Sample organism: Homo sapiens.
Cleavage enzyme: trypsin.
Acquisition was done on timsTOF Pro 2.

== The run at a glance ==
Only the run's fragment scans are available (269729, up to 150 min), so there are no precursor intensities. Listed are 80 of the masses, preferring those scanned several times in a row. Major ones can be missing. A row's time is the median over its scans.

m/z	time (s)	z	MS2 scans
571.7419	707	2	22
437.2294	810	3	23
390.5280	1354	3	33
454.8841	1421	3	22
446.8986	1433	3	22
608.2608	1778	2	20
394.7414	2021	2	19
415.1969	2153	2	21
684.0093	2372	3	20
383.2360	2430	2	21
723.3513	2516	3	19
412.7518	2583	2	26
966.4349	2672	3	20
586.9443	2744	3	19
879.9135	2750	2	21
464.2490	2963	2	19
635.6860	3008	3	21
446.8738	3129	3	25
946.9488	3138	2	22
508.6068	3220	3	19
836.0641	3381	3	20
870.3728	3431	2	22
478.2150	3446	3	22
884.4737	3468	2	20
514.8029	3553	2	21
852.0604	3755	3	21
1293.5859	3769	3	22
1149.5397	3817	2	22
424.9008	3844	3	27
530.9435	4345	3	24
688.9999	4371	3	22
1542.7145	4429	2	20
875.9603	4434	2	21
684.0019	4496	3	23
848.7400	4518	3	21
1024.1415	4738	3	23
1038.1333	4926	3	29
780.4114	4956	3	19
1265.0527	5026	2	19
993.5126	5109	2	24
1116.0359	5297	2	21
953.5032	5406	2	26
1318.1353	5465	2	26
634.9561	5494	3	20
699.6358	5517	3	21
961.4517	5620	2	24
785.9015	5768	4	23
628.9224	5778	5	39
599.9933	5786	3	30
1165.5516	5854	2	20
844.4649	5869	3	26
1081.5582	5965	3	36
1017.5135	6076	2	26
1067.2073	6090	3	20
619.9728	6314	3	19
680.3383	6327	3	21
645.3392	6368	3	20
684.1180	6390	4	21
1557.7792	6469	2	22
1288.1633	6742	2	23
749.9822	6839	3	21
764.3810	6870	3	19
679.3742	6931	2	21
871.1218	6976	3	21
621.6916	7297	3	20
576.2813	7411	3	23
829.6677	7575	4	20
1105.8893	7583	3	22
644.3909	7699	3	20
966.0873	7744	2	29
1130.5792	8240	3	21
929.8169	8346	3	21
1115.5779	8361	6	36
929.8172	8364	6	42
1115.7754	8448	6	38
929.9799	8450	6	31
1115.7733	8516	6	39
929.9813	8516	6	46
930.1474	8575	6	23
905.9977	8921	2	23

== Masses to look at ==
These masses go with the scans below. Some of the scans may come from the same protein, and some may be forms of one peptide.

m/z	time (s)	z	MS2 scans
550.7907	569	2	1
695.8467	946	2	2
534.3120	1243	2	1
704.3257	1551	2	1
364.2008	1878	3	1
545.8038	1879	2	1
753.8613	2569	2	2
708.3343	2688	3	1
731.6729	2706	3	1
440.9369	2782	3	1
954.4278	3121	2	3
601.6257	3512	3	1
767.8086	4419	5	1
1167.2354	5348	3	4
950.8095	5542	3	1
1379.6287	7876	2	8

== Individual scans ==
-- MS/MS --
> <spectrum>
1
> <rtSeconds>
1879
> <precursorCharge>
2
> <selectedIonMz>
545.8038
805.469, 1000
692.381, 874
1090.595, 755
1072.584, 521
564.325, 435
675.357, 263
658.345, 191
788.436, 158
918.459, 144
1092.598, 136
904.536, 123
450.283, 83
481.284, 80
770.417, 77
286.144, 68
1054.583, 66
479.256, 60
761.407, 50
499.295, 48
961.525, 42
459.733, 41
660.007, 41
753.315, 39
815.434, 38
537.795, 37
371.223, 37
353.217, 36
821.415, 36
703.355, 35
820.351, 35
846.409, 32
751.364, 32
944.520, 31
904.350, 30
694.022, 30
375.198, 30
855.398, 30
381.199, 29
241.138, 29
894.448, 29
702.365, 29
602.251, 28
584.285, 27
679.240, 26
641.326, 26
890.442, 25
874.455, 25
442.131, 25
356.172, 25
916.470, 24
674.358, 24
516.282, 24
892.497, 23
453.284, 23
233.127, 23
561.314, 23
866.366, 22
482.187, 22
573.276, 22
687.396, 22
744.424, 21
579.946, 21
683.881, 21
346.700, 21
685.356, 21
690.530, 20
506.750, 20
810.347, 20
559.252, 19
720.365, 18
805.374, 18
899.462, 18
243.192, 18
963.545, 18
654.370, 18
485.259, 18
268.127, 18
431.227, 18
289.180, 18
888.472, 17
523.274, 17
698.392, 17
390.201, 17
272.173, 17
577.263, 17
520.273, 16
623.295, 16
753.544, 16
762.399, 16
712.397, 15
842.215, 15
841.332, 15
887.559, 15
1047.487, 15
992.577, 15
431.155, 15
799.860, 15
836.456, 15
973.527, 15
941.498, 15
Annotation: 450.283 (y_3 +FKR), 564.325 (y_4 +N), 692.381 (y_5 +Q), 346.700 (y_5(2+)), 805.469 (y_6 +I), 904.536 (y_7 +V), 481.284 (y_8(2+) +G), 286.144 (b_3 +EGV), 641.326 (b_6 +IQN), 675.357 (y_5-17), 788.436 (y_6-17), 268.127 (b_3-18), 899.462 (b_8-17), 1090.595 (prec)
Rank 1: EGVIQNFKR
Match probability: 99%
Runners-up: none found
From: Afadin (AFDN, P55196)

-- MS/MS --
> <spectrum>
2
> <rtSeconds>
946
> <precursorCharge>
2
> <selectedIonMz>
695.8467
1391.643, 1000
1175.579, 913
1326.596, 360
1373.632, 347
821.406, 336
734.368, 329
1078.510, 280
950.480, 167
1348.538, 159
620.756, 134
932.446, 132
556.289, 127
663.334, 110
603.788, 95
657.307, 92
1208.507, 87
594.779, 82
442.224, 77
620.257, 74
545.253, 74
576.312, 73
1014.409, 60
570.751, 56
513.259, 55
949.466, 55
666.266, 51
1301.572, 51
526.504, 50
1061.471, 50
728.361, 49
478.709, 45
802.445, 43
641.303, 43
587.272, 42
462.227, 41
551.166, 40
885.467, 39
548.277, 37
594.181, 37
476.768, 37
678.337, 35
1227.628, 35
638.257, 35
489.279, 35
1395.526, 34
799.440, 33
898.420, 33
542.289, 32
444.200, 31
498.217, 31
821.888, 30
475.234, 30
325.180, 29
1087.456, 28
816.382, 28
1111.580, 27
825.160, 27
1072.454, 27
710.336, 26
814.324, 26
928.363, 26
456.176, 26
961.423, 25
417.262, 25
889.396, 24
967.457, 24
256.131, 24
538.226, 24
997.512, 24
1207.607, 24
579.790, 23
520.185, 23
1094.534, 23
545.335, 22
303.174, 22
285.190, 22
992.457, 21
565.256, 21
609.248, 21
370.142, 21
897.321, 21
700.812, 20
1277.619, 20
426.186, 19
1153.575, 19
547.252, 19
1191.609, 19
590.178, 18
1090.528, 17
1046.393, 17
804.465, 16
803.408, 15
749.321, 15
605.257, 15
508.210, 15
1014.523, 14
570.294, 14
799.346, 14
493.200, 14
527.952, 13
Annotation: 489.279 (y_4), 576.312 (y_5 +S), 663.334 (y_6 +S), 734.368 (y_7 +A), 821.406 (y_8 +S), 949.466 (y_9 +Q), 475.234 (y_9(2+)), 1078.510 (y_10 +E), 603.788 (y_11(2+) +Q), 1277.619 (y_12 +A), 442.224 (b_4), 570.294 (b_5 +Q), 728.361 (b_7 +SA), 803.408 (y_8-18), 932.446 (y_9-17), 1061.471 (y_10-17), 594.779 (y_11-18(2+)), 710.336 (b_7-18), 285.190 (a_3), 542.289 (a_5)
Rank 1: LAQEQSASSVNTR
Match probability: 99%
Runners-up: none found
From: Exophilin-5 (EXPH5, Q8NEV8)

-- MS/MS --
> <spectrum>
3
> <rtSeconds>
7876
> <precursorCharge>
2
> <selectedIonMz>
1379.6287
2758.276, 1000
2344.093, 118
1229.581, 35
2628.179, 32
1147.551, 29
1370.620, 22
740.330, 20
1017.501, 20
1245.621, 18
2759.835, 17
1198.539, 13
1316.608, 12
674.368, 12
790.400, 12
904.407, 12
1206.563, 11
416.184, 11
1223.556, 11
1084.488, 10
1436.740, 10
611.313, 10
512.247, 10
Annotation: 674.368 (y_6), 1017.501 (y_9 +LDD), 1245.621 (y_11 +VE), 2344.093 (y_21), 611.313 (b_6), 1370.620 (prec-18(2+)), 2758.276 (prec)
Rank 1: DGELPVEDDIDLSDVELDDLGKDEL
Match probability: 60%
Runners-up: none found
From: Protein disulfide-isomerase A6 (PDIA6, Q15084), if the peptide is right

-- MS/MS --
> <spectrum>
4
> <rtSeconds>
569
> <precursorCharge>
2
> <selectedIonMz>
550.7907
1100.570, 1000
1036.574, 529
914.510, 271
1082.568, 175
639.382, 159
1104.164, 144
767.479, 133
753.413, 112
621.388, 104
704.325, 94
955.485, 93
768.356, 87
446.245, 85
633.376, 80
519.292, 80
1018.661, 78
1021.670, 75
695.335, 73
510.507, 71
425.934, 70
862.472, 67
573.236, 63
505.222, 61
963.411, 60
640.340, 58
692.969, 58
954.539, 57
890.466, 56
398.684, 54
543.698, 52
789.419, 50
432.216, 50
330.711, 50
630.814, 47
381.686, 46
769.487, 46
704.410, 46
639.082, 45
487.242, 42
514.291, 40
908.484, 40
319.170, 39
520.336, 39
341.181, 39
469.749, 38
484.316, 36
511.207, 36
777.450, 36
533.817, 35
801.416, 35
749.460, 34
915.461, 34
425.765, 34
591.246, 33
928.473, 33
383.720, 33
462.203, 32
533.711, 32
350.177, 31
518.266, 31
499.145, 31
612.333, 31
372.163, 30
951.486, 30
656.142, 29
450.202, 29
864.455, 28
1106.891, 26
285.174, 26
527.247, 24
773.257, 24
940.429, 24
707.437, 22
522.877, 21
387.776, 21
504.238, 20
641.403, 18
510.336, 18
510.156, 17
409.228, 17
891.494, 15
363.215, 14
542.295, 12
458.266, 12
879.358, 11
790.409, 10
Annotation: 510.336 (y_4), 639.382 (y_5 +E), 767.479 (y_6 +K), 914.510 (y_7 +M(ox)), 462.203 (b_4), 591.246 (b_5 +E), 704.325 (b_6 +L), 749.460 (y_6-18), 527.247 (b_5-64), 573.236 (b_5-18), 753.413 (b_7-64), 1100.570 (prec)
Rank 1: GEM(ox)KELLHK
Match probability: 90%
Runners-up: none found
From: Protein S100-A2 (S100A2, P29034)

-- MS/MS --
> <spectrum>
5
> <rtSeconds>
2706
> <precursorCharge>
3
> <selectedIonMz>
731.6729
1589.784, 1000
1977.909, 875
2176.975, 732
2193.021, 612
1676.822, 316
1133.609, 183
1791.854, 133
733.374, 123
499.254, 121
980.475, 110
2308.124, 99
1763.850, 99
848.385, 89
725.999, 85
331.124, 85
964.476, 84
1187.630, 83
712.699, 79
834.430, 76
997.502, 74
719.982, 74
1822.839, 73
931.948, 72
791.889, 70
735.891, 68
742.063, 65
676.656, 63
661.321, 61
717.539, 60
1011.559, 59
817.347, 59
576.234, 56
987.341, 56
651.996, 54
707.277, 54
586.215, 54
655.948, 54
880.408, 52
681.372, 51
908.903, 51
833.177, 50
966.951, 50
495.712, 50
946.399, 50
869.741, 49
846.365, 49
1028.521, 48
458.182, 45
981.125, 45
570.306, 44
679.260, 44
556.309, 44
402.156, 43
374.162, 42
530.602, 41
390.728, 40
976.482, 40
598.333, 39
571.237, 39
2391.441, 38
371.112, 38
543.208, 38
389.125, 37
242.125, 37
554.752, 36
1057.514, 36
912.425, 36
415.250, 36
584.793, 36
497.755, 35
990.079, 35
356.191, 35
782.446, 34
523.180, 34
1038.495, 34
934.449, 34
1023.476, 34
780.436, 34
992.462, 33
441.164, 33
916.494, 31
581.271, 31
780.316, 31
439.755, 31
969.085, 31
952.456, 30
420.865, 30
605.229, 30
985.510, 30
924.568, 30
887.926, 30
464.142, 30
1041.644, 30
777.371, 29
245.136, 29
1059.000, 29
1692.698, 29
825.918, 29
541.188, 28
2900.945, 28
Annotation: 1133.609 (y_9), 1589.784 (y_15), 1676.822 (y_16 +S), 1791.854 (y_17 +D), 931.948 (y_18(2+) +A), 1977.909 (y_19 +D), 331.124 (b_3 +SQD), 402.156 (b_4 +A), 887.926 (y_17-17(2+)), 586.215 (b_6-18), 725.999 (prec-17(3+))
Rank 1: SQDADSPGSSGAPENLTFKER
Match probability: 90%
Runners-up: none found
From: Afadin (AFDN, P55196)

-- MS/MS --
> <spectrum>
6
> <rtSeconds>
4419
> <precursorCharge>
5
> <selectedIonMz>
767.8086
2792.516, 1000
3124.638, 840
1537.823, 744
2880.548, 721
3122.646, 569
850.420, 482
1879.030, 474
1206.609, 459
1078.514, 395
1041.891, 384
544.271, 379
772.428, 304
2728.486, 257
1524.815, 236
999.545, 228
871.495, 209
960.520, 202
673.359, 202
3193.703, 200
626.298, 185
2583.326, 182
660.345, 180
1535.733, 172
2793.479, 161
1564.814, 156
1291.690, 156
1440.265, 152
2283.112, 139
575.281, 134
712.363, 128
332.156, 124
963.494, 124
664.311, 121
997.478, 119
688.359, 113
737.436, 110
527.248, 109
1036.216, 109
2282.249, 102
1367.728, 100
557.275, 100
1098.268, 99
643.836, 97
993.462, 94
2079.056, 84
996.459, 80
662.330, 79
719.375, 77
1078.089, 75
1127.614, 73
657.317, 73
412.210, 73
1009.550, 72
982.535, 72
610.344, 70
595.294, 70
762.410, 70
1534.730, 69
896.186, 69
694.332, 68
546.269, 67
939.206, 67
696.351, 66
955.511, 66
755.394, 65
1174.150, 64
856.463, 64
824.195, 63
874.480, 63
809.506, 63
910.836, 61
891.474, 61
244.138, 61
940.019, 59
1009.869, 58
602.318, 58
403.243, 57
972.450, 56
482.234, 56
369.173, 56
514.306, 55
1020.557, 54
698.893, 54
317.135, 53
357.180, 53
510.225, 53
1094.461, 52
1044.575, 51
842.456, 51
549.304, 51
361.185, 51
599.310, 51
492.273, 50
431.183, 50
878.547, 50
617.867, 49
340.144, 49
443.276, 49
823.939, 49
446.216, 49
Annotation: 1879.030 (y_16), 940.019 (y_16(2+)), 2282.249 (y_19 +QM(ox)K), 1291.690 (y_22(2+) +TAQ), 2792.516 (y_24 +PL), 1440.265 (y_25(2+) +S), 960.520 (y_25(3+)), 1009.550 (y_26(3+) +F), 1041.891 (y_27(3+) +P), 544.271 (b_5), 712.363 (b_7 +PA), 527.248 (b_5-17)
Rank 1: TQSLNPAPFSPLTAQQM(ox)KPEKPSTLQRPQETVIR
Match probability: 60%
Runners-up: none found
From: Afadin (AFDN, P55196), if the peptide is right
Probable co-eluting peptide: ELYQQVVAQADLR (2+, m/z 766.91): 673.359 (y_6), 772.428 (y_7), 871.495 (y_8), 1127.614 (y_10)

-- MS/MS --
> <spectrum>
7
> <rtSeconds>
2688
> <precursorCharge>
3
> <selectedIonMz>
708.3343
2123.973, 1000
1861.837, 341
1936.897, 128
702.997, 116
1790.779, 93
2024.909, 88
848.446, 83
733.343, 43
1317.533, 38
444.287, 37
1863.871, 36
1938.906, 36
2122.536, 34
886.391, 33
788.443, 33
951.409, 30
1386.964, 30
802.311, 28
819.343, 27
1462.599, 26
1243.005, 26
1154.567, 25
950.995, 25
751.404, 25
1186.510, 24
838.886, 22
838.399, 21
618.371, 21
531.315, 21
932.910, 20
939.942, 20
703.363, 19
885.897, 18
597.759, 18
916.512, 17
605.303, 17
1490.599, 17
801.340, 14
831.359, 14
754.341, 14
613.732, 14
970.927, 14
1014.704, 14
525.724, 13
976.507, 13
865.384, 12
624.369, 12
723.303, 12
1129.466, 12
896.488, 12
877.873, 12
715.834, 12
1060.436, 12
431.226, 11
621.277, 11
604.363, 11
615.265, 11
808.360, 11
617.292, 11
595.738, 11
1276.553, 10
Annotation: 751.404 (y_6), 848.446 (y_7 +P), 976.507 (y_9 +GA), 431.226 (b_4), 617.292 (b_6 +DA), 819.343 (b_8 +DS), 1060.436 (b_11 +PGS), 808.360 (b_17(2+)), 801.340 (b_8-18), 802.311 (b_8-17), 1129.466 (b_12-18), 1186.510 (b_13-18)
Rank 1: SKSQDADSPGSSGAPENLTFK
Match probability: 90%
Runners-up: none found
From: Afadin (AFDN, P55196)

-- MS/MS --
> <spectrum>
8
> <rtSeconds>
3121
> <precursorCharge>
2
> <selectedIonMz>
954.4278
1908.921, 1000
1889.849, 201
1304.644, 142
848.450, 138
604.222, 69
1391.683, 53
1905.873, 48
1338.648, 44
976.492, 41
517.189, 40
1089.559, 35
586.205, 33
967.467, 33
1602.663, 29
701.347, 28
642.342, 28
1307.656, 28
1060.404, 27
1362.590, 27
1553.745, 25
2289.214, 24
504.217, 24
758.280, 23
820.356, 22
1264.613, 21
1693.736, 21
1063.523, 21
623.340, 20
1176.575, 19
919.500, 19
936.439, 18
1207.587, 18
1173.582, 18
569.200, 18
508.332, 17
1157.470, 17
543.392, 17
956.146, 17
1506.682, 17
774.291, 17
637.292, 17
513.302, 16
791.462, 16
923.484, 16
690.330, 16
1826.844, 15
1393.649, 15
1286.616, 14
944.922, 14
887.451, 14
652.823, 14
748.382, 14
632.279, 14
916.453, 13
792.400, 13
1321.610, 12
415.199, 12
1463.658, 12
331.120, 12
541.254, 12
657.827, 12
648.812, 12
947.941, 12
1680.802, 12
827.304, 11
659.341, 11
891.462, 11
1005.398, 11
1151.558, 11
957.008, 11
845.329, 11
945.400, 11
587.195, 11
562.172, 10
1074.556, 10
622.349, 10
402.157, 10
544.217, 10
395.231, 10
Compared with scan 7, this peptide measures about 215.14 Da lighter. Shared peaks include that scan's y_7 and y_9. Moved by the same mass: scan 7's b_6 to 402.157 (b_4 here).
Annotation: 395.231 (y_3 +TFK), 622.349 (y_5 +NL), 848.450 (y_7 +PE), 919.500 (y_8 +A), 976.492 (y_9 +G), 1063.523 (y_10 +S), 1207.587 (y_12 +GS), 1304.644 (y_13 +P), 652.823 (y_13(2+)), 1391.683 (y_14 +S), 1506.682 (y_15 +D), 331.120 (b_3 +SQD), 402.157 (b_4 +A), 517.189 (b_5 +D), 604.222 (b_6 +S), 758.280 (b_8 +PG), 845.329 (b_9 +S), 1060.404 (b_12 +SGA), 1157.470 (b_13 +P), 1286.616 (y_13-18), 586.205 (b_6-18), 587.195 (b_6-17), 827.304 (b_9-18)
Rank 1: SQDADSPGSSGAPENLTFK
Match probability: 99%
Runners-up: none found
From: Afadin (AFDN, P55196)

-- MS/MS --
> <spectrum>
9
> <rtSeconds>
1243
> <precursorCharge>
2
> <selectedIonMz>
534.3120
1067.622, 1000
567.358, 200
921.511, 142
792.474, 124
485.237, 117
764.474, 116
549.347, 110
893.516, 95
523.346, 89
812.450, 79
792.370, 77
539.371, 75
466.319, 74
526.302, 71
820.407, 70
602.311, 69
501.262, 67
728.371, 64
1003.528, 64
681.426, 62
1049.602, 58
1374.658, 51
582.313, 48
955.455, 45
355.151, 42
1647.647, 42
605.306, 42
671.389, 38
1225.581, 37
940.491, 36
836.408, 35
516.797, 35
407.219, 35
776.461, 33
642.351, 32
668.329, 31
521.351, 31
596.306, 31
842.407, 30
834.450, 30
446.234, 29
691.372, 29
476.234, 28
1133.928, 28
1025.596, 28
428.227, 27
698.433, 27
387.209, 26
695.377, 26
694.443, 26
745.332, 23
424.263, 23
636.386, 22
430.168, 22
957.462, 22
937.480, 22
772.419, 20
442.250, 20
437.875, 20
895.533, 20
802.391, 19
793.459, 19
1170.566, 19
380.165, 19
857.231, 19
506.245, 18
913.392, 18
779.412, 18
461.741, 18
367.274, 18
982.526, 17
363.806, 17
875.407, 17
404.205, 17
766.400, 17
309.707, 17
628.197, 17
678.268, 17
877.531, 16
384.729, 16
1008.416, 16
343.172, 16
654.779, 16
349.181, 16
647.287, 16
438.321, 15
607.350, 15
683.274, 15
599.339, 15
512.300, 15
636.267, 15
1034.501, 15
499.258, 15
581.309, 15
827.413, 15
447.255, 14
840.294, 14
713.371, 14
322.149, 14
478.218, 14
Annotation: 501.262 (y_4), 602.311 (y_5 +T), 812.450 (y_7 +PL), 466.319 (b_4), 567.358 (b_5 +T), 792.474 (b_7 +PQ), 921.511 (b_8 +E), 893.516 (y_8-18), 447.255 (y_8-18(2+)), 549.347 (b_5-18), 764.474 (a_7), 1067.622 (prec)
Rank 1: RVPLTPQEK
Match probability: 99%
Runners-up: none found
From: N-acetylgalactosaminyltransferase 7 (GALNT7, Q86SF2)

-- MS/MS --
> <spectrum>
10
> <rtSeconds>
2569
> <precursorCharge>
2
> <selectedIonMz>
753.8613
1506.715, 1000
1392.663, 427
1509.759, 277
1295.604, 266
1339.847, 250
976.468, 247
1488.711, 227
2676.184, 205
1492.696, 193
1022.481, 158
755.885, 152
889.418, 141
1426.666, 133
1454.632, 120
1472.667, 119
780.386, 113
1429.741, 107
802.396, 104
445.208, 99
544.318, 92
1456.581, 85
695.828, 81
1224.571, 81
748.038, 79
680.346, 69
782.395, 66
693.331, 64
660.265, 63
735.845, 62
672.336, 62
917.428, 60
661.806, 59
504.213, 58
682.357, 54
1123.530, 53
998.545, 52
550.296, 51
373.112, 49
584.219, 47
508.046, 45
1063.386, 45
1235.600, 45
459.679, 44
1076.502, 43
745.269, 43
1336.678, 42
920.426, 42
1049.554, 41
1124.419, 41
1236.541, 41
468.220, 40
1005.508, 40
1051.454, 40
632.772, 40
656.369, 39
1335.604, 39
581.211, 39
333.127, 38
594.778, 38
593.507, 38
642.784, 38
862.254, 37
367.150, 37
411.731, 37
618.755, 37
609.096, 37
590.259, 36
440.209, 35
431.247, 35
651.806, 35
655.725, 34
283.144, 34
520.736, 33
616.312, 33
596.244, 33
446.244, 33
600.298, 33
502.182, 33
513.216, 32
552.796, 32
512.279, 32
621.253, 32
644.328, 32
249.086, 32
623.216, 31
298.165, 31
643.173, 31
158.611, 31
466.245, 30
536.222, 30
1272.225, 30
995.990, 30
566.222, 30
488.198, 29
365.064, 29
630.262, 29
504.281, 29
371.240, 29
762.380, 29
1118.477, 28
Annotation: 550.296 (y_4), 780.386 (y_6 +TE), 1022.481 (y_8 +NQ), 1123.530 (y_9 +T), 1224.571 (y_10 +T), 1295.604 (y_11 +A), 1392.663 (y_12 +P), 283.144 (b_3 +NPA), 762.380 (y_6-18), 1506.715 (prec)
Rank 1: NPATTNQTEFERV
Match probability: 99%
Runners-up: none found
From: Cyclin-dependent kinase 9 (CDK9, P50750)

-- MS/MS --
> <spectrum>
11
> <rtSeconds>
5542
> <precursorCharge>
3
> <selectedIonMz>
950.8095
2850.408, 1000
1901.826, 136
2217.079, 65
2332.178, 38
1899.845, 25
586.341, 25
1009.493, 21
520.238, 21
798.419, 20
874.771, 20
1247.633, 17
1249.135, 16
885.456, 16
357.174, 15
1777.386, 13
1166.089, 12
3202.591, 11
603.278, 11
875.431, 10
Annotation: 586.341 (y_4), 798.419 (y_6 +PD), 885.456 (y_7 +S), 1009.493 (y_18(2+)), 1166.089 (y_21(2+) +ITV), 1247.633 (y_22(2+) +Y), 874.771 (y_23(3+) +Q), 357.174 (b_3 +DLQ), 520.238 (b_4 +Y), 2850.408 (prec)
Rank 1: DLQYITVSKEELSSGDSLSPDPWKR
Match probability: 90%
Runners-up: none found
From: Afadin (AFDN, P55196)

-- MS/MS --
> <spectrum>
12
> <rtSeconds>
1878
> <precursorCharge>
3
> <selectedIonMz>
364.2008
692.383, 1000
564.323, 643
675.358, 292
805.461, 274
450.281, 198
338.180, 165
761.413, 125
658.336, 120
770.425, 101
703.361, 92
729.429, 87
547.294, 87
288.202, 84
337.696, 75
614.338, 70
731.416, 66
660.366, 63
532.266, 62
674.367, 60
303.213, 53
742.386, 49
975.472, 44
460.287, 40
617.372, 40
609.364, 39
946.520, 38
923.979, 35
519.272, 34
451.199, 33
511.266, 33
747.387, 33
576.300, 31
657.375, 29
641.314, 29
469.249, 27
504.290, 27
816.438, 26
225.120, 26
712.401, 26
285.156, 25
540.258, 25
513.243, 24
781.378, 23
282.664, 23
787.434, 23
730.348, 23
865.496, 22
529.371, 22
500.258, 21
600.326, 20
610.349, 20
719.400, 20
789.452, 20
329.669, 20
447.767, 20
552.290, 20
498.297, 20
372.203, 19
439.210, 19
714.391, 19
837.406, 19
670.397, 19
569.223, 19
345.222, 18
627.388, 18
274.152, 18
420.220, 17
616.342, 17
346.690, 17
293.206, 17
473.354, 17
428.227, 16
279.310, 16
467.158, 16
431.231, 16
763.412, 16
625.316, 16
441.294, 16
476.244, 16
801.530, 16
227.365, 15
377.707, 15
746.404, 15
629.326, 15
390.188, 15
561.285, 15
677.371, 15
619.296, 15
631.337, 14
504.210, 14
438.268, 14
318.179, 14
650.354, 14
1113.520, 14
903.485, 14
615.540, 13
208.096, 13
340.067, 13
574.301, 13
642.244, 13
The same neutral mass as scan 1, in a different charge state and at about the same time. Shared peaks include scan 1's b_6, y_3, y_4, y_5 and y_6.
Annotation: 303.213 (y_2 +KR), 450.281 (y_3 +F), 564.323 (y_4 +N), 282.664 (y_4(2+)), 692.383 (y_5 +Q), 346.690 (y_5(2+)), 805.461 (y_6 +I), 641.314 (b_6), 547.294 (y_4-17), 274.152 (y_4-17(2+)), 675.358 (y_5-17), 338.180 (y_5-17(2+))
Rank 1: EGVIQNFKR
Match probability: 98%
Runners-up: none found
From: Afadin (AFDN, P55196)

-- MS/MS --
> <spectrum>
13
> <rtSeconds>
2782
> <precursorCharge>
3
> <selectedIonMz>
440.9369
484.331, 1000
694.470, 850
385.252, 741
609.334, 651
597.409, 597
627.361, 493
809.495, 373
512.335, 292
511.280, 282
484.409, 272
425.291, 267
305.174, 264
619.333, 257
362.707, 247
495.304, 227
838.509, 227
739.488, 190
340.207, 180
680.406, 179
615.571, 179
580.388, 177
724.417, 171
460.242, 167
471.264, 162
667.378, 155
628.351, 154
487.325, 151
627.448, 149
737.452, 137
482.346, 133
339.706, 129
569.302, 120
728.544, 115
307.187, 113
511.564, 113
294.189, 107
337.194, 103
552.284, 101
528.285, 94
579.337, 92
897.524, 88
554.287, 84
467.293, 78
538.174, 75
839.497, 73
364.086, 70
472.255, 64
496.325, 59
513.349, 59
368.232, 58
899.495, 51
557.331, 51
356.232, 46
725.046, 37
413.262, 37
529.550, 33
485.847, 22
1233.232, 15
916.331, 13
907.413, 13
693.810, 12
Annotation: 385.252 (y_3 +PLR), 484.331 (y_4 +V), 597.409 (y_5 +L), 694.470 (y_6 +P), 809.495 (y_7 +D), 413.262 (b_4), 512.335 (b_5 +V), 627.361 (b_6 +D), 724.417 (b_7 +P), 362.707 (b_7(2+)), 368.232 (y_3-17), 467.293 (y_4-17), 580.388 (y_5-17), 495.304 (b_5-17), 305.174 (b_6-18(2+)), 356.232 (int KAGV)
Rank 1: RKAGVDPLVPLR
Match probability: 99%
Runners-up: none found
From: N-acetyl-D-glucosamine kinase (NAGK, Q9UJ70)

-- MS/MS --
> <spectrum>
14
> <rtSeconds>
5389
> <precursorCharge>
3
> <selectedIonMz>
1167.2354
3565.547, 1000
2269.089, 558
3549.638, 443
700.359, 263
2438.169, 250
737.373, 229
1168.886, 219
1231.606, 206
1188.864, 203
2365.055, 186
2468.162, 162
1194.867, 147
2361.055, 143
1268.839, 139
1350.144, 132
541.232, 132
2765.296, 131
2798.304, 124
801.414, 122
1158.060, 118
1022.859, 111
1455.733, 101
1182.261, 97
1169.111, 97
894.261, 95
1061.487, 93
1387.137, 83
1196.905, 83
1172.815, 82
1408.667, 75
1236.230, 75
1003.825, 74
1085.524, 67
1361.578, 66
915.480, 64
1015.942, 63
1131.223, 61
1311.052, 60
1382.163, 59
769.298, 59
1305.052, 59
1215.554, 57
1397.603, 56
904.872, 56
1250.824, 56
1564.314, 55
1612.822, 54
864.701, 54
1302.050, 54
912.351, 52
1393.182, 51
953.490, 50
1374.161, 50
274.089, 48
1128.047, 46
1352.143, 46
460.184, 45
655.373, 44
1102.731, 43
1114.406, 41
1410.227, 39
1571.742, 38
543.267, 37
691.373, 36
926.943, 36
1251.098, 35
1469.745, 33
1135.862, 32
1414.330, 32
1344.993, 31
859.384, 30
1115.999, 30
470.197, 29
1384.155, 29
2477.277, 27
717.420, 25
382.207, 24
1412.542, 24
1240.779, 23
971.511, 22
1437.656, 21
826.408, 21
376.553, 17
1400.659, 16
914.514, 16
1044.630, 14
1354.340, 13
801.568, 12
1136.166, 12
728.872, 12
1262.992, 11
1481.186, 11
Annotation: 700.359 (y_6), 801.414 (y_7 +T), 971.511 (y_9 +GL), 2269.089 (y_22), 1382.163 (y_28(2+)), 1612.822 (y_33(2+)), 737.373 (b_8), 1231.606 (b_14), 953.490 (y_9-18)
Rank 1: GAM(ox)PPAPVPAGTPAPPGPATMM(diox)PDGTLGLTPPTTER
Match probability: 15%
Runners-up: GAM(ox)PPAPVPAGTPAPPGPATM(diox)MPDGTLGLTPPTTER (15%)
Positional isomers that this scan does not fully resolve.
From: Non-POU domain-containing octamer-binding protein (NONO, Q15233), if the peptide is right

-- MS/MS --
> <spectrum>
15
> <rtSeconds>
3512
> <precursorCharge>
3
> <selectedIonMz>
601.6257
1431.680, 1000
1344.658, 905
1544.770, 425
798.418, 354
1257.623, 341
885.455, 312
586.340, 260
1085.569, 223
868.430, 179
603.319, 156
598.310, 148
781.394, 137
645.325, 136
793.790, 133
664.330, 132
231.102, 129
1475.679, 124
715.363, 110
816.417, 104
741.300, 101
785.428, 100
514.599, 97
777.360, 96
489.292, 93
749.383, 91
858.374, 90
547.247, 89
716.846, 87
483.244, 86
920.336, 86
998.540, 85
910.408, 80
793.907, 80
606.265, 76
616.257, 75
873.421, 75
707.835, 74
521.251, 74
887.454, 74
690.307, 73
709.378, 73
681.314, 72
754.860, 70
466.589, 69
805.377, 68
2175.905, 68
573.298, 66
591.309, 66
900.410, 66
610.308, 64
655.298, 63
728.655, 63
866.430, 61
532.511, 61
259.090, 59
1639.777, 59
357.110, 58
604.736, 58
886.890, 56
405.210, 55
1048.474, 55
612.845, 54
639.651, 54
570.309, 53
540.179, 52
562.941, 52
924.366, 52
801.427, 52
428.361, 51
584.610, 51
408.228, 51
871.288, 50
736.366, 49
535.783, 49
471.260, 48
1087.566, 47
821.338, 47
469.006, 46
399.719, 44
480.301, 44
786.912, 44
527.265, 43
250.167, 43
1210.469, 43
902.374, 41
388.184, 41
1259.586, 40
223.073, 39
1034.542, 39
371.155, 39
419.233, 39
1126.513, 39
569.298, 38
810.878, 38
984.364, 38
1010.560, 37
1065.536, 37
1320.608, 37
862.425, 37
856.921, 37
Relative to scan 11, the neutral mass is about 1047.55 Da lighter. Shared peaks include scan 11's y_4, y_6 and y_7.
Annotation: 489.292 (y_3 +WKR), 586.340 (y_4 +P), 798.418 (y_6 +PD), 399.719 (y_6(2+)), 885.455 (y_7 +S), 998.540 (y_8 +L), 1085.569 (y_9 +S), 1257.623 (y_11 +GD), 1344.658 (y_12 +S), 1431.680 (y_13 +S), 1544.770 (y_14 +L), 259.090 (b_2 +EE), 781.394 (y_6-17), 868.430 (y_7-17), 707.835 (y_13-17(2+)), 231.102 (a_2)
Rank 1: EELSSGDSLSPDPWKR
Match probability: 99%
Runners-up: none found
From: Afadin (AFDN, P55196)

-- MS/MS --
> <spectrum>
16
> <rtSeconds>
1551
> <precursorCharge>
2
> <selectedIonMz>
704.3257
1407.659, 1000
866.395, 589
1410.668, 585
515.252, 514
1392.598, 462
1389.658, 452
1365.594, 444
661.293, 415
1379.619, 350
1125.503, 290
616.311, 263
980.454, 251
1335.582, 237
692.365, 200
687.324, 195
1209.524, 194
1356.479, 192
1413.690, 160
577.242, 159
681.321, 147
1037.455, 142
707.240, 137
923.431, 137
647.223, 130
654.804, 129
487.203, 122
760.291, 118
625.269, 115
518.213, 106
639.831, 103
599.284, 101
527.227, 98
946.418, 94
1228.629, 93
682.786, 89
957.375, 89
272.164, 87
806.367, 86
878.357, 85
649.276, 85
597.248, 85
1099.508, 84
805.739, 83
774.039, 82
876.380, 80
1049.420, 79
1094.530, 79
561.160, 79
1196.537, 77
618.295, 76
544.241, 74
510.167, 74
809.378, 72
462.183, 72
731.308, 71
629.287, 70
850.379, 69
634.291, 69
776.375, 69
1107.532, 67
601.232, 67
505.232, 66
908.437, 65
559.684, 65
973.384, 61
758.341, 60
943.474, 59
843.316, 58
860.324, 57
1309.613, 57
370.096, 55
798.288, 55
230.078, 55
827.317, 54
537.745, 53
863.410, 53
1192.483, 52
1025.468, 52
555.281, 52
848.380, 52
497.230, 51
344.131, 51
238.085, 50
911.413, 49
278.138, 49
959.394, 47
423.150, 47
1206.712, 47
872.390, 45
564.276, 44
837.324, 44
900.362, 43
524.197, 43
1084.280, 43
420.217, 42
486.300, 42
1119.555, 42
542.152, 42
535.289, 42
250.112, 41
Relative to scan 10, this peptide measures about 99.07 Da lighter. Shifted by that mass: scan 10's y_6 to 681.321 (y_5 here), y_8 to 923.431 (y_7 here), y_10 to 1125.503 (y_9 here), y_11 to 1196.537 (y_10 here).
Annotation: 681.321 (y_5), 809.378 (y_6 +Q), 923.431 (y_7 +N), 1125.503 (y_9 +TT), 1196.537 (y_10 +A), 599.284 (b_6), 1407.659 (prec)
Rank 1: NPATTNQTEFER
Match probability: 90%
Runners-up: none found
From: Cyclin-dependent kinase 9 (CDK9, P50750)

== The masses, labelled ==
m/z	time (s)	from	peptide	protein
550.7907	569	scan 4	GEM(ox)KELLHK	S100A2
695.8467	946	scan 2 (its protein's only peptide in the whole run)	LAQEQSASSVNTR	EXPH5 (rests on one peptide)
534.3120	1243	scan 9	RVPLTPQEK	GALNT7
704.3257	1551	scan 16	NPATTNQTEFER	CDK9
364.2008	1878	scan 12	EGVIQNFKR	AFDN
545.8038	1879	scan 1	EGVIQNFKR	AFDN
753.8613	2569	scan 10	NPATTNQTEFERV	CDK9
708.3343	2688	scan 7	SKSQDADSPGSSGAPENLTFK	AFDN
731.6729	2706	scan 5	SQDADSPGSSGAPENLTFKER	AFDN
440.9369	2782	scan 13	RKAGVDPLVPLR	NAGK
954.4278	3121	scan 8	SQDADSPGSSGAPENLTFK	AFDN
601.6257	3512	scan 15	EELSSGDSLSPDPWKR	AFDN
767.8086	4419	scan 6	TQSLNPAPFSPLTAQQM(ox)KPEKPSTLQRPQETVIR (uncertain)	AFDN, if the peptide is right
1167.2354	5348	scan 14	GAM(ox)PPAPVPAGTPAPPGPATMM(diox)PDGTLGLTPPTTER (only a guess)	NONO, if the peptide is right
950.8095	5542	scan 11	DLQYITVSKEELSSGDSLSPDPWKR	AFDN
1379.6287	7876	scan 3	DGELPVEDDIDLSDVELDDLGKDEL (uncertain)	PDIA6, if the peptide is right

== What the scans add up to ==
- Scans 1, 5, 7, 8, 11, 12 and 15: 6 peptides of Afadin (AFDN, P55196). These scans cover residues 151-159, 1494-1518 and 1772-1794 of its 1824 residues. Scan 6 may belong here too.
- Scans 10 and 16: 2 peptides of Cyclin-dependent kinase 9 (CDK9, P50750). These scans cover residues 359-371 of its 372 residues.